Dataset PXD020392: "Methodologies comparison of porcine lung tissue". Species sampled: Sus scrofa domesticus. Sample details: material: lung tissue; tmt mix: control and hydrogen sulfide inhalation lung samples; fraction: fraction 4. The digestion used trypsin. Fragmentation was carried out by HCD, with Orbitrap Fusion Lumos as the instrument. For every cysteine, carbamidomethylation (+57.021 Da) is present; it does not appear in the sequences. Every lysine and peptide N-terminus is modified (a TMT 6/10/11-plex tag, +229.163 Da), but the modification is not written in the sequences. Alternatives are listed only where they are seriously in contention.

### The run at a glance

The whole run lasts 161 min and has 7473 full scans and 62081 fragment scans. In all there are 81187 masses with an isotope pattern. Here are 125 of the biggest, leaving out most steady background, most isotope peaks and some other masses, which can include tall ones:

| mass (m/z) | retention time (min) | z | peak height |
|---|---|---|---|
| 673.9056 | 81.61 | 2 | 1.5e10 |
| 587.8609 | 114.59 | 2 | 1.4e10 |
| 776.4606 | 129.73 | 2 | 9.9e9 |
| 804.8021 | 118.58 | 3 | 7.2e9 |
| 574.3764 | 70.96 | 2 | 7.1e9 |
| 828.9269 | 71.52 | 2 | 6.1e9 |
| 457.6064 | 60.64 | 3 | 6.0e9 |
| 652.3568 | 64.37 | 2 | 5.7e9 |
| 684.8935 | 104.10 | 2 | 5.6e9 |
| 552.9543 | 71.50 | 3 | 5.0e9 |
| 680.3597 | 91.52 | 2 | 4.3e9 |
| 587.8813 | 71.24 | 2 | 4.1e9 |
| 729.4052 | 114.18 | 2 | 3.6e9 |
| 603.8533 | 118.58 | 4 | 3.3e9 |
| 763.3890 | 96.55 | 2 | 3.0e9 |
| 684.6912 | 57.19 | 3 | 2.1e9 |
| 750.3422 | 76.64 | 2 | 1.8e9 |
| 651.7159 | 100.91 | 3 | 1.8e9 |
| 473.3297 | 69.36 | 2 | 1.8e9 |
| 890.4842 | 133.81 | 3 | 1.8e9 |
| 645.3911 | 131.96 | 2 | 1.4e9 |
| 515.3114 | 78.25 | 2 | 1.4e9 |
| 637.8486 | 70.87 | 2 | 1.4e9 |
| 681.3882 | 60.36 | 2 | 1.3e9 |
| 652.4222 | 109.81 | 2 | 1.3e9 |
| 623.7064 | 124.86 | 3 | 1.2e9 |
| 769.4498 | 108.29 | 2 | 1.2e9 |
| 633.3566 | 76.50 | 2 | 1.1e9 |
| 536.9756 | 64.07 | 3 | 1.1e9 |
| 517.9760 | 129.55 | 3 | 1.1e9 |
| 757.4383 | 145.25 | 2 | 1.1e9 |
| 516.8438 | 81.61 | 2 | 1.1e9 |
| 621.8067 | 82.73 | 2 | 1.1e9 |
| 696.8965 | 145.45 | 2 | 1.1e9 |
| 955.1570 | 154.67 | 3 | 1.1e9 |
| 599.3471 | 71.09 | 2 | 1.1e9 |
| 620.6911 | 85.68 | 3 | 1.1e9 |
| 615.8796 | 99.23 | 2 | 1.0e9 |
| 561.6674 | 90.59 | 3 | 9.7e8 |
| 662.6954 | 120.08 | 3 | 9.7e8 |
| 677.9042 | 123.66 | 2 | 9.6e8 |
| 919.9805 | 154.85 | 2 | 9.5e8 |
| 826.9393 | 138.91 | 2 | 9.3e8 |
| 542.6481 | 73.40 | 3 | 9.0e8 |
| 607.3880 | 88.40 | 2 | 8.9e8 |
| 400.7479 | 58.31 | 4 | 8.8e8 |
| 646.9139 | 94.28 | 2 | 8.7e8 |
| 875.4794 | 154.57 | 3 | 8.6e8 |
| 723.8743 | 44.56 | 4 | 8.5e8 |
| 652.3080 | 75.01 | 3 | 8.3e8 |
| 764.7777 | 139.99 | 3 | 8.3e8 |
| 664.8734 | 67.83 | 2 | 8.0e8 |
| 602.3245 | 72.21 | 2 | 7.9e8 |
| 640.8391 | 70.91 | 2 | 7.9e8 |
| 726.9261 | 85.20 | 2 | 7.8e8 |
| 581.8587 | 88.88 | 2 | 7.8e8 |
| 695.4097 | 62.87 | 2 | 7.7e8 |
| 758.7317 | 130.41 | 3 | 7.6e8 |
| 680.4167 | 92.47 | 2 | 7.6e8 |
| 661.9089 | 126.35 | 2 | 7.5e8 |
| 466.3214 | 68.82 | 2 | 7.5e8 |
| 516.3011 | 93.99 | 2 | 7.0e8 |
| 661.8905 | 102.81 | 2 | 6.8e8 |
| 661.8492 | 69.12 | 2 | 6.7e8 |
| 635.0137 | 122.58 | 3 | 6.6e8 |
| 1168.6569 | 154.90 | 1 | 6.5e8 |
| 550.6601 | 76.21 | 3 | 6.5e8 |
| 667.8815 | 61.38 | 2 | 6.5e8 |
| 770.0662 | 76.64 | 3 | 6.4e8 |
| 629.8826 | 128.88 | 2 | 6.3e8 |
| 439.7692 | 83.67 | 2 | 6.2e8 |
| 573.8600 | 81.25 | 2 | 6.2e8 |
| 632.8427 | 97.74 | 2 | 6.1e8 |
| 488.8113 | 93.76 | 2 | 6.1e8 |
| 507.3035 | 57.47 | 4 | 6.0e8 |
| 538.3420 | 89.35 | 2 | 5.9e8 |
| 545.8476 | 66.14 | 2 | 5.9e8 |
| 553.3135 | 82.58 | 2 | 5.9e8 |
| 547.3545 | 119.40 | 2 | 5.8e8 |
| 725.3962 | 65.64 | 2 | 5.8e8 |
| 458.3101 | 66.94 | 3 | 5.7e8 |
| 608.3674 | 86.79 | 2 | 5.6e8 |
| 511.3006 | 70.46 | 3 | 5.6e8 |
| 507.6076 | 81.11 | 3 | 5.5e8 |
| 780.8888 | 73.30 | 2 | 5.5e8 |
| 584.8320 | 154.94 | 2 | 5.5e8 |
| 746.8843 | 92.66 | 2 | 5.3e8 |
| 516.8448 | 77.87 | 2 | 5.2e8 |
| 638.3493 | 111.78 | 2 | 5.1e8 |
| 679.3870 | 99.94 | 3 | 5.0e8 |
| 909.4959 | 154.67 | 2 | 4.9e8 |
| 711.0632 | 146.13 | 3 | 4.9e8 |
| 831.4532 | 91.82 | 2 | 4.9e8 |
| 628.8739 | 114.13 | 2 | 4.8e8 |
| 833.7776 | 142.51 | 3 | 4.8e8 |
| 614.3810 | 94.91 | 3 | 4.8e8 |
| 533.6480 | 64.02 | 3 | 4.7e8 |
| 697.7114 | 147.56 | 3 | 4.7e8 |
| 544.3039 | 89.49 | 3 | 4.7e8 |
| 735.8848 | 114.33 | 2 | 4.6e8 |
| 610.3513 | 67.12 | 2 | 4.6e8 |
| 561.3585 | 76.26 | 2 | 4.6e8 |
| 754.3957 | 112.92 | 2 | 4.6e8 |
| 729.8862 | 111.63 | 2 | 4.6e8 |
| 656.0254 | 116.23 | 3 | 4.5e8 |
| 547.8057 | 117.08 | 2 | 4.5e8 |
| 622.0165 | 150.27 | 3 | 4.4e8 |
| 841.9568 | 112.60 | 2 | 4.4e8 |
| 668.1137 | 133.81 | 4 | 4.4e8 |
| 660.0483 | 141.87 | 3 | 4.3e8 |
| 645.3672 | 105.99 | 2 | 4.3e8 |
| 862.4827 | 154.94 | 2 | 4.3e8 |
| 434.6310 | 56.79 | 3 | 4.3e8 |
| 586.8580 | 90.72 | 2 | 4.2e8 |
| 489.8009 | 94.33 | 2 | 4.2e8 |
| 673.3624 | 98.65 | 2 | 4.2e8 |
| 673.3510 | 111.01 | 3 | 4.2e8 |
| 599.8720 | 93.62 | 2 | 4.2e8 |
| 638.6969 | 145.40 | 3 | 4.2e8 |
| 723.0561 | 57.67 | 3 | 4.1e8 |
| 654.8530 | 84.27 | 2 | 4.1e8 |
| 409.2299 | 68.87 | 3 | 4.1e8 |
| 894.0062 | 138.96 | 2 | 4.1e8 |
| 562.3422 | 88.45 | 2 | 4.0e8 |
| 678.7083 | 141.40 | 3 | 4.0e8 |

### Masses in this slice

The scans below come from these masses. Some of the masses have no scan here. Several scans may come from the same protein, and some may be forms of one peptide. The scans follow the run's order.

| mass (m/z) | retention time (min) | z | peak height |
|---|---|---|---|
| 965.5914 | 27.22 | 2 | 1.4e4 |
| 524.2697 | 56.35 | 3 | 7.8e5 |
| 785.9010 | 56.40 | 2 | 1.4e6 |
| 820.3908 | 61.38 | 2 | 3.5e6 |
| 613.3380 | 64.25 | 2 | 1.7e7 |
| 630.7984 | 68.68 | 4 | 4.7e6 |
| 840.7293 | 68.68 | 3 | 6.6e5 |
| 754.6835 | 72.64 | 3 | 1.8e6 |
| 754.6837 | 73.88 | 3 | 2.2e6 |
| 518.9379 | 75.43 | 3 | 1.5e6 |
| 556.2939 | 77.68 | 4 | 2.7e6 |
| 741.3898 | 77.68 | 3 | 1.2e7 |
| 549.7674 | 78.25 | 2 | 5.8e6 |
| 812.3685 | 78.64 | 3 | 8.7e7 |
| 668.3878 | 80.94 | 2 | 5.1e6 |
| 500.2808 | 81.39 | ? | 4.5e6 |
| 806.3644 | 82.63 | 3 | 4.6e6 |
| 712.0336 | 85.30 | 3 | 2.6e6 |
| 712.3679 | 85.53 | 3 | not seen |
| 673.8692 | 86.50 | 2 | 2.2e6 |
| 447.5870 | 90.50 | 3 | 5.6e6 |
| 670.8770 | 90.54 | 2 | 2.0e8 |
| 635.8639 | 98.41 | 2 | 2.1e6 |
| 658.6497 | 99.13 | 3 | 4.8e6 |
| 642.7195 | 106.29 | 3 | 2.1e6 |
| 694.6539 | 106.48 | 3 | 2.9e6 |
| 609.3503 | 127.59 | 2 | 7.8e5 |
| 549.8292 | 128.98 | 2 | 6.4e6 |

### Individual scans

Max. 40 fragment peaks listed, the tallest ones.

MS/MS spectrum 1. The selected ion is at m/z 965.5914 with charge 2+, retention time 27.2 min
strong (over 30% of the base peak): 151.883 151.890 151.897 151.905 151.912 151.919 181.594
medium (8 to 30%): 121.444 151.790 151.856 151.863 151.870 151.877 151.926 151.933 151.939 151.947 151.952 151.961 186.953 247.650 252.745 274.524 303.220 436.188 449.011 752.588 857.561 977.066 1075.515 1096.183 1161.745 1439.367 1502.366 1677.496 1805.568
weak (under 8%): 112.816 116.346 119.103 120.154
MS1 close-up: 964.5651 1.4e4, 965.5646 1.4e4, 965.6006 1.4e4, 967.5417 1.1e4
Best match: none found

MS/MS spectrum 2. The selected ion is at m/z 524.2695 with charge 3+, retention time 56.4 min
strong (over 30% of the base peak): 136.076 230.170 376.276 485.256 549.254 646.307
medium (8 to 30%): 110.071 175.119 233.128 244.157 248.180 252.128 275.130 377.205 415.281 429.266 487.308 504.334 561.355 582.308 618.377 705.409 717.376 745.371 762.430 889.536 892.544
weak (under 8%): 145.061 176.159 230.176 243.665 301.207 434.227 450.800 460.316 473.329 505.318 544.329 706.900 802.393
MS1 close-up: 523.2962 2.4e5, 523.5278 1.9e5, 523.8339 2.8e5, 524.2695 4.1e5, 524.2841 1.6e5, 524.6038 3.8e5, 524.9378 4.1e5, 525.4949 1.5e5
Best match: M(ox)GDPYGSGGQK (near certain, 99%)
From: RRM domain-containing protein (A0A8D0NKF7)
Matched peaks: 136.076 (imm(Y)) | 145.061 (GS internal) | 230.170 (tag ion) | 244.157 (y2-17(2+)) | 376.276 (y1) | 377.205 (b1) | 434.227 (b2) | 485.256 (b3-64) | 487.308 (y2-17) | 504.334 (y2) | 544.329 (y3-17) | 549.254 (b3) | 561.355 (y3) | 582.308 (b4-64) | 618.377 (y4) | 646.307 (b4) | 705.409 (y5) | 745.371 (b5-64) | 762.430 (y6) | 802.393 (b6-64)

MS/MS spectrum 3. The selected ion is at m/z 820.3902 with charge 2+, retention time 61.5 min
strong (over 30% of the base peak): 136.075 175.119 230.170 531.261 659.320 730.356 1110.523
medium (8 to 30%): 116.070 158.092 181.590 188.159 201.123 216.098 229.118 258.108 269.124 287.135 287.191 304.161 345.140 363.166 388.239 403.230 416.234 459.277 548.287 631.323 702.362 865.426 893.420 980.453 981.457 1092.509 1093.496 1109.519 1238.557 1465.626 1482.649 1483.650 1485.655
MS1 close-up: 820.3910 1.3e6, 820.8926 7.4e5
Best match: GEDQAYSQEVER (near certain, 99%)
From: Interleukin-3 receptor subunit alpha (A0A8D2A4M2)
Matched peaks: 136.075 (imm(Y)) | 158.092 (y1-17) | 175.119 (y1) | 201.123 (EV-28 internal) | 216.098 (SQ internal) | 229.118 (EV internal) | 230.170 (tag ion) | 258.108 (QE internal) | 287.135 (y2-17) | 287.191 (b1) | 304.161 (y2) | 345.140 (SQE internal) | 363.166 (QAY internal) | 388.239 (a2) | 403.230 (y3) | 416.234 (b2) | 531.261 (b3) | 631.323 (a4) | 659.320 (b4) | 702.362 (a5) | 730.356 (b5) | 865.426 (a6) | 893.420 (b6) | 980.453 (b7) | 981.457 (y8) | 1109.519 (y9) | 1110.523 (y9 13C)

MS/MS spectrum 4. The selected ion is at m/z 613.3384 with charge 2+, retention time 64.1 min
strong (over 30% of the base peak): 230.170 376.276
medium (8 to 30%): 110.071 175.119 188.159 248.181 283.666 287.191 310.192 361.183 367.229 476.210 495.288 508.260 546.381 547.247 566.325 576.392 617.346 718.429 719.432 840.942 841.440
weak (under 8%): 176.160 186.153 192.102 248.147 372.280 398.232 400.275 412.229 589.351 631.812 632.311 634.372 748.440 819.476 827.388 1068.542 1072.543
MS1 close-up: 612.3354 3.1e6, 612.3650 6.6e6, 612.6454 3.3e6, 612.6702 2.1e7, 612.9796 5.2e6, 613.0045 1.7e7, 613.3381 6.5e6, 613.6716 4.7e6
Best match: not identified

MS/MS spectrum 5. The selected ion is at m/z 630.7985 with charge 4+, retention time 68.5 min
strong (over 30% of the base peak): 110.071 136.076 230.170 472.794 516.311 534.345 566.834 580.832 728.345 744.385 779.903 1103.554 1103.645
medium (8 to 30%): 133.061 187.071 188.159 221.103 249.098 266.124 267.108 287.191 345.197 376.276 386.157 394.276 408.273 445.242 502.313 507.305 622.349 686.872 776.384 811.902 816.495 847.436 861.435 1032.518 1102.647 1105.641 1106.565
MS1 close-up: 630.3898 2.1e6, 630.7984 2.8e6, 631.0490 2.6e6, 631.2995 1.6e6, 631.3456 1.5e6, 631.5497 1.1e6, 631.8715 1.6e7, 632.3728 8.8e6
Best match: DKLESEM(ox)EDAYHEHQAN (near certain, 99%)
From: RRM domain-containing protein (A0A8D0NKF7)
Matched peaks: 110.071 (imm(H)) | 133.061 (y1) | 136.076 (imm(Y)) | 187.071 (y2-17) | 230.170 (tag ion) | 345.197 (b1) | 408.273 (b3(2+)) | 472.794 (b4(2+)) | 507.305 (b5-18(2+)) | 516.311 (b5(2+)) | 580.832 (b6(2+)) | 776.384 (b9(2+)) | 811.902 (b10(2+))

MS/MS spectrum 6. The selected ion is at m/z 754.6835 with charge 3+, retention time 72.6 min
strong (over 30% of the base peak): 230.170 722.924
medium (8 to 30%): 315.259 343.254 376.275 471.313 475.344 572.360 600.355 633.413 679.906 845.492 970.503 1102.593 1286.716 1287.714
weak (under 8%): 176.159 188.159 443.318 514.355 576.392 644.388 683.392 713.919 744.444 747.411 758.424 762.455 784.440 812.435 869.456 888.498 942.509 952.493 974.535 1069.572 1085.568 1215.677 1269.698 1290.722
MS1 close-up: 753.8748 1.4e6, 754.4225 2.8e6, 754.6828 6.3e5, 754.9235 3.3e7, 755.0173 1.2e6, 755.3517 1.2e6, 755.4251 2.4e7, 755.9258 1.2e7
Best match: M(ox)GGGGAM(ox)NMGDPYGSGGQK (long shot, 35%) or M(ox)GGGGAMNM(ox)GDPYGSGGQK (long shot, 15%) or MGGGGAM(ox)NM(ox)GDPYGSGGQK (long shot, 10%)
The fragments leave the site open.
From: RRM domain-containing protein (A0A8D0NKF7), if the peptide is right
Matched peaks (best match): 230.170 (tag ion) | 376.275 (y1)

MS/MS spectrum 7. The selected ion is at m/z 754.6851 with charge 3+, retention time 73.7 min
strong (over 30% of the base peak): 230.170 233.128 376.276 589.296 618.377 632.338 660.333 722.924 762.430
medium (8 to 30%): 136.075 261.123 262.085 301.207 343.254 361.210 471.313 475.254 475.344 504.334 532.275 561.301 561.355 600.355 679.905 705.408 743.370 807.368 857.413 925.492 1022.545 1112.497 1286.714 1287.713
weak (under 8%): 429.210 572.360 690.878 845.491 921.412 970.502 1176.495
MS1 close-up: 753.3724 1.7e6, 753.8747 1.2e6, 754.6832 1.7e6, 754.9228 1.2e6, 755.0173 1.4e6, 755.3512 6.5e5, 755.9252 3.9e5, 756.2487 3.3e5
Compared with scan 2, the neutral mass is about 691.25 Da heavier. Shared peaks include that scan's y1, y2, y3, y4, y5 and y6.
Best match: MGGGGAM(ox)NM(ox)GDPYGSGGQK (near certain, 99%)
From: RRM domain-containing protein (A0A8D0NKF7)
Matched peaks: 136.075 (imm(Y)) | 230.170 (tag ion) | 233.128 (PY-28 internal) | 261.123 (PY internal) | 262.085 (M(ox)N internal) | 361.210 (b1) | 376.276 (y1) | 475.254 (b3) | 504.334 (y2) | 532.275 (b4) | 561.301 (a5) | 561.355 (y3) | 589.296 (b5) | 618.377 (y4) | 632.338 (a6) | 660.333 (b6) | 705.408 (y5) | 743.370 (b7-64) | 762.430 (y6) | 807.368 (b7) | 857.413 (b8-64) | 921.412 (b8) | 925.492 (y7) | 1022.545 (y8) | 1176.495 (b11-64)

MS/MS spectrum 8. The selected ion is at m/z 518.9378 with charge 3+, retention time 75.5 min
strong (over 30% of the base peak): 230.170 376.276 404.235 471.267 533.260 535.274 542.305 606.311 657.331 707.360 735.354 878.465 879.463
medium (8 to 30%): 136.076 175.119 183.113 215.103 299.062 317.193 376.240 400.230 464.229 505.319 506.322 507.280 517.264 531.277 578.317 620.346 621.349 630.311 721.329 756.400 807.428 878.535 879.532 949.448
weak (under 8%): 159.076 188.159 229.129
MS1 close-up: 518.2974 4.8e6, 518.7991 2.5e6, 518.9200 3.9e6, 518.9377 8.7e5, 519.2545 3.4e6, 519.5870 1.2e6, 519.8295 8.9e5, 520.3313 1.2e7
Relative to scan 2, the neutral mass is about 16.00 Da lighter. Recurring here: that scan's y1. Moved by the same mass: that scan's b3 to 533.260, b4 to 630.311.
Best match: MGDPYGSGGQK (likely, 65%)
From: RRM domain-containing protein (A0A8D0NKF7), if the peptide is right
Matched peaks: 136.076 (imm(Y)) | 230.170 (tag ion) | 376.276 (y1) | 533.260 (b3) | 630.311 (b4)

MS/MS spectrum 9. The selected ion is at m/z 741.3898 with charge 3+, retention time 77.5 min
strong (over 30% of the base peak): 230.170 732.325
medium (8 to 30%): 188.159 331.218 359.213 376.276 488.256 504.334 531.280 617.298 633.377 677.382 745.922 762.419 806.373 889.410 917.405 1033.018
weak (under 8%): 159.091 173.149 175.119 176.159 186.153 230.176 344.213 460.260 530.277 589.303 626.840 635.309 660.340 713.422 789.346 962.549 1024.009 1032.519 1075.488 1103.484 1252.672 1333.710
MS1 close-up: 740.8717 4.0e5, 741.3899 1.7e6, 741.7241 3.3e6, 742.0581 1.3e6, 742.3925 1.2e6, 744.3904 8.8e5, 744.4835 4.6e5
Best match: EEEDGQWKEEQK (near certain, 99%)
From: Protein SEC13 homolog (SEC13, A0A8W4FIU8)
Matched peaks: 159.091 (imm(W)) | 230.170 (tag ion) | 331.218 (a1) | 359.213 (b1) | 376.276 (y1) | 460.260 (a2) | 488.256 (b2) | 504.334 (y2) | 589.303 (a3) | 617.298 (b3) | 633.377 (y3) | 732.325 (b4) | 745.922 (y8(2+)) | 762.419 (y4) | 789.346 (b5) | 889.410 (a6) | 917.405 (b6) | 1075.488 (a7) | 1103.484 (b7)

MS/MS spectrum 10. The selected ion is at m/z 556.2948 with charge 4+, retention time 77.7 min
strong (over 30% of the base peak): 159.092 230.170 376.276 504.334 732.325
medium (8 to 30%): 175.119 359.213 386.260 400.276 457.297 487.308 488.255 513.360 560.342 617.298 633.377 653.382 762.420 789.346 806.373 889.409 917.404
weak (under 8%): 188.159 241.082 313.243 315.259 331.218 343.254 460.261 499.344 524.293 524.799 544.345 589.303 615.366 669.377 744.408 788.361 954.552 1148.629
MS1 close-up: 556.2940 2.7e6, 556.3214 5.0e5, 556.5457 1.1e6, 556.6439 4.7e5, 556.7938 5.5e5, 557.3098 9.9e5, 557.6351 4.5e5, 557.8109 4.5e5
The same neutral mass as scan 9, at another charge and at about the same time. The peaks in common include that scan's b3, b4, b5, b6, y1, y2, y3 and y4.
Best match: EEEDGQWKEEQK (near certain, 99%)
From: Protein SEC13 homolog (SEC13, A0A8W4FIU8)
Matched peaks: 159.092 (imm(W)) | 230.170 (tag ion) | 331.218 (a1) | 359.213 (b1) | 376.276 (y1) | 460.261 (a2) | 487.308 (y2-17) | 488.255 (b2) | 504.334 (y2) | 544.345 (WK internal) | 560.342 (y5(2+)) | 589.303 (a3) | 615.366 (y3-18) | 617.298 (b3) | 633.377 (y3) | 653.382 (y6(2+)) | 732.325 (b4) | 744.408 (y4-18) | 762.420 (y4) | 789.346 (b5) | 889.409 (a6) | 917.404 (b6)

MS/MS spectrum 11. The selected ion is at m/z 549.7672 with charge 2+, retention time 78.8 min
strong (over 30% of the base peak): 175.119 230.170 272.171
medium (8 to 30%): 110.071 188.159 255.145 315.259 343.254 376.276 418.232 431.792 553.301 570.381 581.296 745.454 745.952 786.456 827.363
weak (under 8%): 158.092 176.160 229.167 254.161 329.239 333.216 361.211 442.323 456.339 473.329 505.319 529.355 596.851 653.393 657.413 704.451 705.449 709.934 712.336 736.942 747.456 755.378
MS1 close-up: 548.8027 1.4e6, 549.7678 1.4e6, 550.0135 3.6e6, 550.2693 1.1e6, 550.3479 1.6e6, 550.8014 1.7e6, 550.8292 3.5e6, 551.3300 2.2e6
Best match: MGYMDPR (very likely, 90%)
From: RRM domain-containing protein (A0A8D0NKF7)
Matched peaks: 158.092 (y1-17) | 175.119 (y1) | 230.170 (tag ion) | 254.161 (y2-18) | 255.145 (y2-17) | 272.171 (y2) | 333.216 (a1) | 361.211 (b1) | 418.232 (b2) | 553.301 (a3) | 581.296 (b3) | 712.336 (b4) | 827.363 (b5)

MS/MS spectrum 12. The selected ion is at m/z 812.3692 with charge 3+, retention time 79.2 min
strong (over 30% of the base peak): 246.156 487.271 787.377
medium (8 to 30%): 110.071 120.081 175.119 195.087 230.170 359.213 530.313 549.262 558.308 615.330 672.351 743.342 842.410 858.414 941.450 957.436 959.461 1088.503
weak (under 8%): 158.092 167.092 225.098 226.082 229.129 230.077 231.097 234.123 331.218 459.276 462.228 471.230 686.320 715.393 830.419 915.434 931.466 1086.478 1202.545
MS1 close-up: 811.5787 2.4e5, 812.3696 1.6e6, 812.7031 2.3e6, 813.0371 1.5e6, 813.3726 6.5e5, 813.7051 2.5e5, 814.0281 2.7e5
Best match: EQAGGDATENFEDVGHSTDAR (near certain, 99%)
From: Cytochrome b5 (CYB5A, P00172)
Matched peaks: 110.071 (imm(H)) | 120.081 (imm(F)) | 158.092 (y1-17) | 167.092 (GH-28 internal) | 175.119 (y1) | 195.087 (GH internal) | 225.098 (HS internal) | 229.129 (y2-17) | 230.077 (GGD internal) | 230.170 (tag ion) | 231.097 (TE internal) | 246.156 (y2) | 331.218 (a1) | 359.213 (b1) | 459.276 (a2) | 462.228 (y4) | 487.271 (b2) | 530.313 (a3) | 549.262 (y5) | 558.308 (b3) | 615.330 (b4) | 672.351 (b5) | 686.320 (y6) | 743.342 (y7) | 787.377 (b6) | 830.419 (a7) | 842.410 (y8) | 858.414 (b7) | 931.466 (a8) | 941.450 (b8-18) | 957.436 (y9) | 959.461 (b8) | 1086.478 (y10) | 1088.503 (b9) | 1202.545 (b10)

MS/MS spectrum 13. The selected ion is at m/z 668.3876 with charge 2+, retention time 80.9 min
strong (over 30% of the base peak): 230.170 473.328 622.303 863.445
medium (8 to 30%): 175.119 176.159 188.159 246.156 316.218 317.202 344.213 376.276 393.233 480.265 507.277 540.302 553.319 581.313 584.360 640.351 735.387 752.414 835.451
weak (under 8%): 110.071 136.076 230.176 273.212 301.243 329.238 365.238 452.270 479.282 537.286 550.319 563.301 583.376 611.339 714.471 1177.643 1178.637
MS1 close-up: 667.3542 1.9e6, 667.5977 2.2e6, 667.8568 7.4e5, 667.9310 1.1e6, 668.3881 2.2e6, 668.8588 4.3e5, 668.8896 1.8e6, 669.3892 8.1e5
Best match: NYDLQPK (near certain, 99%)
From: Epidermal growth factor receptor kinase substrate 8 (EPS8, A0A4X1V8B5)
Matched peaks: 136.076 (imm(Y)) | 230.170 (tag ion) | 316.218 (a1) | 344.213 (b1) | 376.276 (y1) | 473.328 (y2) | 479.282 (a2) | 507.277 (b2) | 583.376 (y3-18) | 584.360 (y3-17) | 622.303 (b3) | 714.471 (y4) | 735.387 (b4) | 835.451 (a5) | 863.445 (b5)

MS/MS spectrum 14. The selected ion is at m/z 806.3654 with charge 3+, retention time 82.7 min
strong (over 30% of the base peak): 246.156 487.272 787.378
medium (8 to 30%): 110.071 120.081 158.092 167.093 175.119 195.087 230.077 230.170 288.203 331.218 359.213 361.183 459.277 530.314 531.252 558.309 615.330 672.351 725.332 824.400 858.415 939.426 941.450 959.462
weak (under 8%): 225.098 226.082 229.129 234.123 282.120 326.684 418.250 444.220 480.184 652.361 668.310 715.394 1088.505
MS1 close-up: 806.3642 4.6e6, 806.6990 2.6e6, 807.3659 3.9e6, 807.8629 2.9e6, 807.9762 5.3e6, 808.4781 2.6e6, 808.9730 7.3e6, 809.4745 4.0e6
Compared with scan 12, the neutral mass is about 18.01 Da lighter. Recurring here: scan 12's b4, b5, b6, b7, b8, b9, y1 and y2. Moved by the same mass: that scan's y4 to 444.220, y5 to 531.252, y6 to 668.310, y7 to 725.332, y8 to 824.400.
Best match: EQAGGDATENFEDVGHST(-h2o)DAR (likely, 70%) or EQAGGDATENFEDVGHS(-h2o)TDAR (long shot, 10%) or EQAGGDATENFEDVGHSTD(-h2o)AR (long shot, 5%)
The fragments leave the site open.
From: Cytochrome b5 (CYB5A, P00172)
Matched peaks (best match): 110.071 (imm(H)) | 120.081 (imm(F)) | 158.092 (y1-17) | 167.093 (GH-28 internal) | 175.119 (y1) | 195.087 (GH internal) | 225.098 (HS internal) | 229.129 (y2-17) | 230.077 (GGD internal) | 230.170 (tag ion) | 246.156 (y2) | 282.120 (GHS internal) | 331.218 (a1) | 359.213 (b1) | 361.183 (y3) | 444.220 (y4) | 459.277 (a2) | 487.272 (b2) | 530.314 (a3) | 531.252 (y5) | 558.309 (b3) | 615.330 (b4) | 668.310 (y6) | 672.351 (b5) | 725.332 (y7) | 787.378 (b6) | 824.400 (y8) | 858.415 (b7) | 939.426 (y9) | 941.450 (b8-18) | 959.462 (b8) | 1088.505 (b9)

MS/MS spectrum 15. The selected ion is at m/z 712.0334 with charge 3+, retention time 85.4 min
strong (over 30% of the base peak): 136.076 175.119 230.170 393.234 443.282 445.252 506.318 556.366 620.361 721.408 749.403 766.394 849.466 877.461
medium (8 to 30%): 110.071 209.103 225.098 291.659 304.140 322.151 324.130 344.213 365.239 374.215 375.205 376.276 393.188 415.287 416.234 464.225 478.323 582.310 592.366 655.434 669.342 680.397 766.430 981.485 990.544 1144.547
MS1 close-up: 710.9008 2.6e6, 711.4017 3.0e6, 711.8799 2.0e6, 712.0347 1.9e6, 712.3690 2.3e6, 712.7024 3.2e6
Best match: YLNEQLYSQPSHAAQR (near certain, 99%)
From: Ribosomal RNA-processing protein 8 (A0A480UVB3)
Matched peaks: 110.071 (imm(H)) | 136.076 (imm(Y)) | 175.119 (y1) | 209.103 (HA internal) | 225.098 (SH internal) | 230.170 (tag ion) | 291.659 (y5(2+)) | 304.140 (PSH-18 internal) | 322.151 (PSH internal) | 365.239 (a1) | 374.215 (y3) | 393.188 (PSHA internal) | 393.234 (b1) | 445.252 (y4) | 464.225 (PSHAA internal) | 478.323 (a2) | 506.318 (b2) | 582.310 (y5) | 592.366 (a3) | 620.361 (b3) | 669.342 (y6) | 721.408 (a4) | 749.403 (b4) | 766.394 (y7) | 849.466 (a5) | 877.461 (b5) | 981.485 (y9) | 990.544 (b6) | 1144.547 (y10)

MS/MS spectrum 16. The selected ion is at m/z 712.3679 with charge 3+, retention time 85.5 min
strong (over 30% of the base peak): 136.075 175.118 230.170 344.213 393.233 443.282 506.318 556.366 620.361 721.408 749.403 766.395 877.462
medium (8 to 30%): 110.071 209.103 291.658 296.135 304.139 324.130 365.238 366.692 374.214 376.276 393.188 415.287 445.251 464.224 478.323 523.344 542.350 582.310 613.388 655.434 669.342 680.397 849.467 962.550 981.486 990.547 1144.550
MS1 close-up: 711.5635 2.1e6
Best match: YLNEQLYSQPSHAAQR selected as M+1 (near certain, 99%)
From: Ribosomal RNA-processing protein 8 (A0A480UVB3)
Matched peaks: 110.071 (imm(H)) | 136.075 (imm(Y)) | 175.118 (y1) | 209.103 (HA internal) | 230.170 (tag ion) | 291.658 (y5(2+)) | 296.135 (SHA internal) | 365.238 (a1) | 374.214 (y3) | 393.188 (PSHA internal) | 393.233 (b1) | 445.251 (y4) | 464.224 (PSHAA internal) | 478.323 (a2) | 506.318 (b2) | 582.310 (y5) | 620.361 (b3) | 669.342 (y6) | 721.408 (a4) | 749.403 (b4) | 766.395 (y7) | 849.467 (a5) | 877.462 (b5) | 962.550 (a6) | 981.486 (y9) | 990.547 (b6) | 1144.550 (y10)

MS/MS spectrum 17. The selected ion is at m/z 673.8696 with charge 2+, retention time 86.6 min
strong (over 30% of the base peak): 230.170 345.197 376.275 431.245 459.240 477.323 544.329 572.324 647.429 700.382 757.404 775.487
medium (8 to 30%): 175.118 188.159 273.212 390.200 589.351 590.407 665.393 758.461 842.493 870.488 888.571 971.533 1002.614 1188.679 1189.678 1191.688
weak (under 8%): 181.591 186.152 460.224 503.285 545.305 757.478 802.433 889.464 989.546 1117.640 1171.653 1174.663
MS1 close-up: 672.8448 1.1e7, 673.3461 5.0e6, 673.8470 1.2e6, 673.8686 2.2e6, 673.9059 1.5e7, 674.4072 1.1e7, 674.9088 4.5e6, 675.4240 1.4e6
Best match: CILGESPSVR (very likely, 90%)
From: Pyruvate dehydrogenase phosphatase regulatory subunit, mitochondrial (PDPR, A0A0B8RSF3)
Matched peaks: 175.118 (y1) | 230.170 (tag ion) | 390.200 (b1) | 503.285 (b2) | 545.305 (y5) | 802.433 (b5) | 889.464 (b6)

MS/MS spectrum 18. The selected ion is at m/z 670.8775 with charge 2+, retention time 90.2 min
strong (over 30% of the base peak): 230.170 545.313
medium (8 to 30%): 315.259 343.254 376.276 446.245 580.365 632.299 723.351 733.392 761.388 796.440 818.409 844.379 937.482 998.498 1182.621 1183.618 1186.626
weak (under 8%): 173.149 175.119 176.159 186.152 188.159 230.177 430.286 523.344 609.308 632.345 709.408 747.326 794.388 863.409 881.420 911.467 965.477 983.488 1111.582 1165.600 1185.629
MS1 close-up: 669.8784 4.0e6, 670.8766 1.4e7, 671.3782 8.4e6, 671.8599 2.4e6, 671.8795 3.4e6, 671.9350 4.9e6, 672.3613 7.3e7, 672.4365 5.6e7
Best match: ISDSEGFK (near certain, 99%)
From: RRM domain-containing protein (A0A8D0NKF7)
Matched peaks: 230.170 (tag ion) | 315.259 (a1) | 343.254 (b1) | 376.276 (y1) | 430.286 (b2) | 523.344 (y2) | 545.313 (b3) | 580.365 (y3) | 632.345 (b4) | 709.408 (y4) | 733.392 (a5) | 761.388 (b5) | 796.440 (y5) | 818.409 (b6) | 911.467 (y6) | 937.482 (a7) | 965.477 (b7) | 998.498 (y7)
Probable second peptide in the scan: TDYNASVSVPDSSGPER, 3+, precursor 670.66. Ions: 175.119 (y1) | 446.245 (b2) | 609.308 (b3) | 632.299 (y6) | 723.351 (b4) | 747.326 (y7) | 794.388 (b5) | 844.379 (y8) | 881.420 (b6)

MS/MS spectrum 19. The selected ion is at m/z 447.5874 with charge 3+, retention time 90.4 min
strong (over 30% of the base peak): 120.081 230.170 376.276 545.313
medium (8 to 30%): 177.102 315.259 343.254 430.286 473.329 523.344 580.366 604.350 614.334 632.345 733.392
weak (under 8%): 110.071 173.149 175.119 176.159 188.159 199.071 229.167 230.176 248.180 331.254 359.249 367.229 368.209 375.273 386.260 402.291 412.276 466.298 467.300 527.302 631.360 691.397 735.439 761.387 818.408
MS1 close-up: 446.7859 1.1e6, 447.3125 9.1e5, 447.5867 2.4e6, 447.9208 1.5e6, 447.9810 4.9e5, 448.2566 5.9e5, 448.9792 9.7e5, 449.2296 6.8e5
The same neutral mass as scan 18, in a different charge state and at about the same time. Recurring here: scan 18's b2, b3, b4, b5, b6, y1, y2 and y3.
Best match: ISDSEGFK (near certain, 99%)
From: RRM domain-containing protein (A0A8D0NKF7)
Matched peaks: 120.081 (imm(F)) | 230.170 (tag ion) | 315.259 (a1) | 343.254 (b1) | 359.249 (y1-17) | 376.276 (y1) | 402.291 (a2) | 412.276 (b2-18) | 430.286 (b2) | 523.344 (y2) | 527.302 (b3-18) | 545.313 (b3) | 580.366 (y3) | 604.350 (a4) | 614.334 (b4-18) | 632.345 (b4) | 691.397 (y4-18) | 733.392 (a5) | 761.387 (b5) | 818.408 (b6)

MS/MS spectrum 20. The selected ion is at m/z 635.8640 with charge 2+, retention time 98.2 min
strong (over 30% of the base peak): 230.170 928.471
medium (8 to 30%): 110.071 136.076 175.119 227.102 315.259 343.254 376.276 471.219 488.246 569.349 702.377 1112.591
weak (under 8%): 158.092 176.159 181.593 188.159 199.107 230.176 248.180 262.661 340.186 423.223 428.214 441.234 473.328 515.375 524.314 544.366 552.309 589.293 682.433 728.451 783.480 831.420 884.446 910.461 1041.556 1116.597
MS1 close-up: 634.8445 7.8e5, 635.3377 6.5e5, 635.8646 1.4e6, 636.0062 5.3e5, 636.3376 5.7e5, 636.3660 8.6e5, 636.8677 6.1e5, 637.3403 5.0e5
Best match: LPELTPSER (near certain, 99%)
From: Galactose-1-phosphate uridylyltransferase (GALT, A0A4X1UUG9)
Matched peaks: 158.092 (y1-17) | 175.119 (y1) | 199.107 (TP internal) | 227.102 (PE internal) | 230.170 (tag ion) | 315.259 (a1) | 340.186 (PEL internal) | 343.254 (b1) | 441.234 (PELT internal) | 471.219 (y4-17) | 488.246 (y4) | 569.349 (b3) | 589.293 (y5) | 682.433 (b4) | 702.377 (y6) | 783.480 (b5) | 831.420 (y7) | 910.461 (y8-18) | 928.471 (y8)

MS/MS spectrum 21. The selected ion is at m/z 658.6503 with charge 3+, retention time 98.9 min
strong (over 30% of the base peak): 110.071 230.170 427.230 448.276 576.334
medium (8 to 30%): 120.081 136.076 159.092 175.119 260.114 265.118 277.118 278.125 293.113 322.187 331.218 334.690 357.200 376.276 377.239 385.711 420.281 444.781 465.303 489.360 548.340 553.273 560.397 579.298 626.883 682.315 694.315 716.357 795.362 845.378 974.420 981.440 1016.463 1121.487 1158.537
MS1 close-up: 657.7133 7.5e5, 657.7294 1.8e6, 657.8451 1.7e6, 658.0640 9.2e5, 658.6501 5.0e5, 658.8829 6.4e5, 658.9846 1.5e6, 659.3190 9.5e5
Best match: FAQHGT(-h2o)FEYEYSQR (very likely, 90%)
From: RRM domain-containing protein (A0A8D0NKF7)
Matched peaks: 110.071 (imm(H)) | 120.081 (imm(F)) | 136.076 (imm(Y)) | 175.119 (y1) | 230.170 (tag ion) | 260.114 (HGT(-h2o)-18 internal) | 265.118 (EY-28 internal) | 277.118 (FE internal) | 278.125 (HGT(-h2o) internal) | 293.113 (EY internal) | 357.200 (b4(2+)) | 377.239 (b1) | 385.711 (b5(2+)) | 420.281 (a2) | 427.230 (b6(2+)) | 448.276 (b2) | 548.340 (a3) | 553.273 (y4) | 576.334 (b3) | 682.315 (y5) | 845.378 (y6) | 974.420 (y7) | 1121.487 (y8)

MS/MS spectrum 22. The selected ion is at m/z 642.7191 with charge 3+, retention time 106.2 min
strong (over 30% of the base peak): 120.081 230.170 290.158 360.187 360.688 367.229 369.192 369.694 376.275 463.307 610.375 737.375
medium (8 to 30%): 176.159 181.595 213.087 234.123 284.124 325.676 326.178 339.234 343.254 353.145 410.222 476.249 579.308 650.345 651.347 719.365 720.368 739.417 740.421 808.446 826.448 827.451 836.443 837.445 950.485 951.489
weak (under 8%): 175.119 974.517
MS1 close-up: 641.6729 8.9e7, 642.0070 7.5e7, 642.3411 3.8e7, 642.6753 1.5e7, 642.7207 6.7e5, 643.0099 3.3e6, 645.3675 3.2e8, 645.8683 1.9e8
Best match: none found
A peptide near this m/z would explain some peaks: HPDASVNFSEFSK, 3+, precursor 641.67. Ions: 376.275 (y1) | 463.307 (y2) | 579.308 (b3) | 610.375 (y3) | 650.345 (b4) | 737.375 (b5) | 739.417 (y4) | 826.448 (y5) | 836.443 (b6) | 950.485 (b7)

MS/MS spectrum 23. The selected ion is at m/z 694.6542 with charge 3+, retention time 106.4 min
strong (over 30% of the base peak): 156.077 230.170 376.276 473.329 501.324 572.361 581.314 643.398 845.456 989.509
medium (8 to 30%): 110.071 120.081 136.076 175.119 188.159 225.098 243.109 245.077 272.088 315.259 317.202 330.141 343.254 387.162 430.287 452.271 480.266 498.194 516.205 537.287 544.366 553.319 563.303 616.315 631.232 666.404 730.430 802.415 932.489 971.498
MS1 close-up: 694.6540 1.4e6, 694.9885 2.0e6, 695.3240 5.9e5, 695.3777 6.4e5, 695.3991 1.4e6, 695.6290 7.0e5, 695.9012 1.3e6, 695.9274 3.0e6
Best match: ISAAASDSGVESFDEGSSH (near certain, 99%)
From: Epidermal growth factor receptor kinase substrate 8 (EPS8, A0A4X1V8B5)
Matched peaks: 110.071 (imm(H)) | 120.081 (imm(F)) | 156.077 (y1) | 225.098 (y2-18) | 230.170 (tag ion) | 243.109 (y2) | 245.077 (DE internal) | 315.259 (a1) | 330.141 (y3) | 343.254 (b1) | 387.162 (y4) | 430.287 (b2) | 473.329 (a3) | 498.194 (y5-18) | 501.324 (b3) | 516.205 (y5) | 544.366 (a4) | 572.361 (b4) | 631.232 (y6) | 643.398 (b5) | 730.430 (b6) | 845.456 (b7) | 932.489 (b8) | 971.498 (b9-18) | 989.509 (b9)

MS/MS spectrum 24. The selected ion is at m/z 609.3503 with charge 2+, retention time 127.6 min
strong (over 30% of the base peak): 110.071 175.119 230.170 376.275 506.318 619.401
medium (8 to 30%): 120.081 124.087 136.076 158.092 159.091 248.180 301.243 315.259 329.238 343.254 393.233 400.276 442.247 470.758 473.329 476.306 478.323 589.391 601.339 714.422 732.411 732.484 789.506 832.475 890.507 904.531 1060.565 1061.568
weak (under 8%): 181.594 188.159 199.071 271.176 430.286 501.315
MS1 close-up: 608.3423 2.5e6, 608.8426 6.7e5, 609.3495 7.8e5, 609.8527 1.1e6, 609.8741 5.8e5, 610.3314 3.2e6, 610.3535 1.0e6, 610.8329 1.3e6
Best match: LEELLSER (very likely, 90%)
From: Bardet-Biedl syndrome 9 (BBS9, A0A4X1W1L0)
Matched peaks: 158.092 (y1-17) | 175.119 (y1) | 230.170 (tag ion) | 315.259 (a1) | 343.254 (b1) | 601.339 (b3) | 714.422 (b4)
Probable second peptide in the scan: VFLENVIR, 2+, precursor 609.87. Ions: 476.306 (b2) | 501.315 (y4) | 589.391 (b3) | 832.475 (b5) | 890.507 (y7)

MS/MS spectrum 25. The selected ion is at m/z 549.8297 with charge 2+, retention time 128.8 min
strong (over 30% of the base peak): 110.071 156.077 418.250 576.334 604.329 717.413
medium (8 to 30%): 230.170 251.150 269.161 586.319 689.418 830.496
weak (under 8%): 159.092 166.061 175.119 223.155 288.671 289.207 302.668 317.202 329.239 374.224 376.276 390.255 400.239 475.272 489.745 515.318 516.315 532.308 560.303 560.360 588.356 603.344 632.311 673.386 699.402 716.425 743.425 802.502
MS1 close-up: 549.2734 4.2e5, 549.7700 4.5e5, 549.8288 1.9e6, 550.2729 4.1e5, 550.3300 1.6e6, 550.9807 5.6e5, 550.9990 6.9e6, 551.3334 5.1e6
Best match: STWLILH (near certain, 99%)
From: Cytochrome b5 (CYB5A, P00172)
Matched peaks: 110.071 (imm(H)) | 156.077 (y1) | 159.092 (imm(W)) | 230.170 (tag ion) | 251.150 (y2-18) | 269.161 (y2) | 289.207 (a1) | 317.202 (b1) | 390.255 (a2) | 400.239 (b2-18) | 418.250 (b2) | 576.334 (a3) | 586.319 (b3-18) | 604.329 (b3) | 689.418 (a4) | 699.402 (b4-18) | 717.413 (b4) | 802.502 (a5) | 830.496 (b5)

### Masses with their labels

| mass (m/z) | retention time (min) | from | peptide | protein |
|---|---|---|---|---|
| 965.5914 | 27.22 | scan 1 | unknown | - |
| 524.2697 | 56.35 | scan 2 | M(ox)GDPYGSGGQK | RRM domain-containing protein (A0A8D0NKF7) |
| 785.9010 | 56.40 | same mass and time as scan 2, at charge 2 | M(ox)GDPYGSGGQK | RRM domain-containing protein (A0A8D0NKF7) |
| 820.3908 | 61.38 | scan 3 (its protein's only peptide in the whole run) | GEDQAYSQEVER | Interleukin-3 receptor subunit alpha (A0A8D2A4M2) (rests on one peptide) |
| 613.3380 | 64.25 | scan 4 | unknown | - |
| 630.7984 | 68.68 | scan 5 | DKLESEM(ox)EDAYHEHQAN | RRM domain-containing protein (A0A8D0NKF7) |
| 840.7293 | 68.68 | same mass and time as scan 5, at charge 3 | DKLESEM(ox)EDAYHEHQAN | RRM domain-containing protein (A0A8D0NKF7) |
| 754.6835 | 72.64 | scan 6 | M(ox)GGGGAM(ox)NMGDPYGSGGQK (only a guess) | RRM domain-containing protein (A0A8D0NKF7), if the peptide is right |
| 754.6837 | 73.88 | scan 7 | MGGGGAM(ox)NM(ox)GDPYGSGGQK | RRM domain-containing protein (A0A8D0NKF7) |
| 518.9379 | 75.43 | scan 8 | MGDPYGSGGQK (uncertain) | RRM domain-containing protein (A0A8D0NKF7), if the peptide is right |
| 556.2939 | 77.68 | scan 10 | EEEDGQWKEEQK | SEC13 |
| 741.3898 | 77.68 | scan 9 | EEEDGQWKEEQK | SEC13 |
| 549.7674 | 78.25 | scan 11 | MGYMDPR | RRM domain-containing protein (A0A8D0NKF7) |
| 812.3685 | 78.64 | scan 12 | EQAGGDATENFEDVGHSTDAR | CYB5A |
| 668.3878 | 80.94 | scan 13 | NYDLQPK | EPS8 |
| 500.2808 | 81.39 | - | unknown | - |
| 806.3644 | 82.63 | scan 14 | EQAGGDATENFEDVGHST(-h2o)DAR (site uncertain) | CYB5A |
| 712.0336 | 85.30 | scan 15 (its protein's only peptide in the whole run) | YLNEQLYSQPSHAAQR | Ribosomal RNA-processing protein 8 (A0A480UVB3) (rests on one peptide) |
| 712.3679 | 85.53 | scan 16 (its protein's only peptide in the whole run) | YLNEQLYSQPSHAAQR selected as M+1 | Ribosomal RNA-processing protein 8 (A0A480UVB3) (rests on one peptide) |
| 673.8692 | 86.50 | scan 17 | CILGESPSVR | PDPR |
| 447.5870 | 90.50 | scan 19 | ISDSEGFK | RRM domain-containing protein (A0A8D0NKF7) |
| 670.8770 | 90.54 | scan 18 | ISDSEGFK | RRM domain-containing protein (A0A8D0NKF7) |
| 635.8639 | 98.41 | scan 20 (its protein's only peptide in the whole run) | LPELTPSER | GALT (rests on one peptide) |
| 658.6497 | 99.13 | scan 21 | FAQHGT(-h2o)FEYEYSQR | RRM domain-containing protein (A0A8D0NKF7) |
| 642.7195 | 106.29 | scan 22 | unknown | - |
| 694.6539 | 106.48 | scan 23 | ISAAASDSGVESFDEGSSH | EPS8 |
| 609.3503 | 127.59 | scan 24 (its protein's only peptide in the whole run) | LEELLSER | BBS9 (rests on one peptide) |
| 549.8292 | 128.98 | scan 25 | STWLILH | CYB5A |

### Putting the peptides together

- Scans 2, 5, 7, 11, 18, 19 and 21: 6 peptides of RRM domain-containing protein (A0A8D0NKF7). These scans cover residues 502-509, 710-723, 747-763, 830-836 and 842-860 of its 937 residues. Scans 6 and 8 may belong here too.
- Scans 12, 14 and 25: 2 peptides of Cytochrome b5 (CYB5A, P00172). These scans cover residues 25-31 and 53-73 of its 134 residues.
- Scans 13 and 23: 2 peptides of Epidermal growth factor receptor kinase substrate 8 (EPS8, A0A4X1V8B5). These scans cover residues 540-546 and 817-835 of its 835 residues.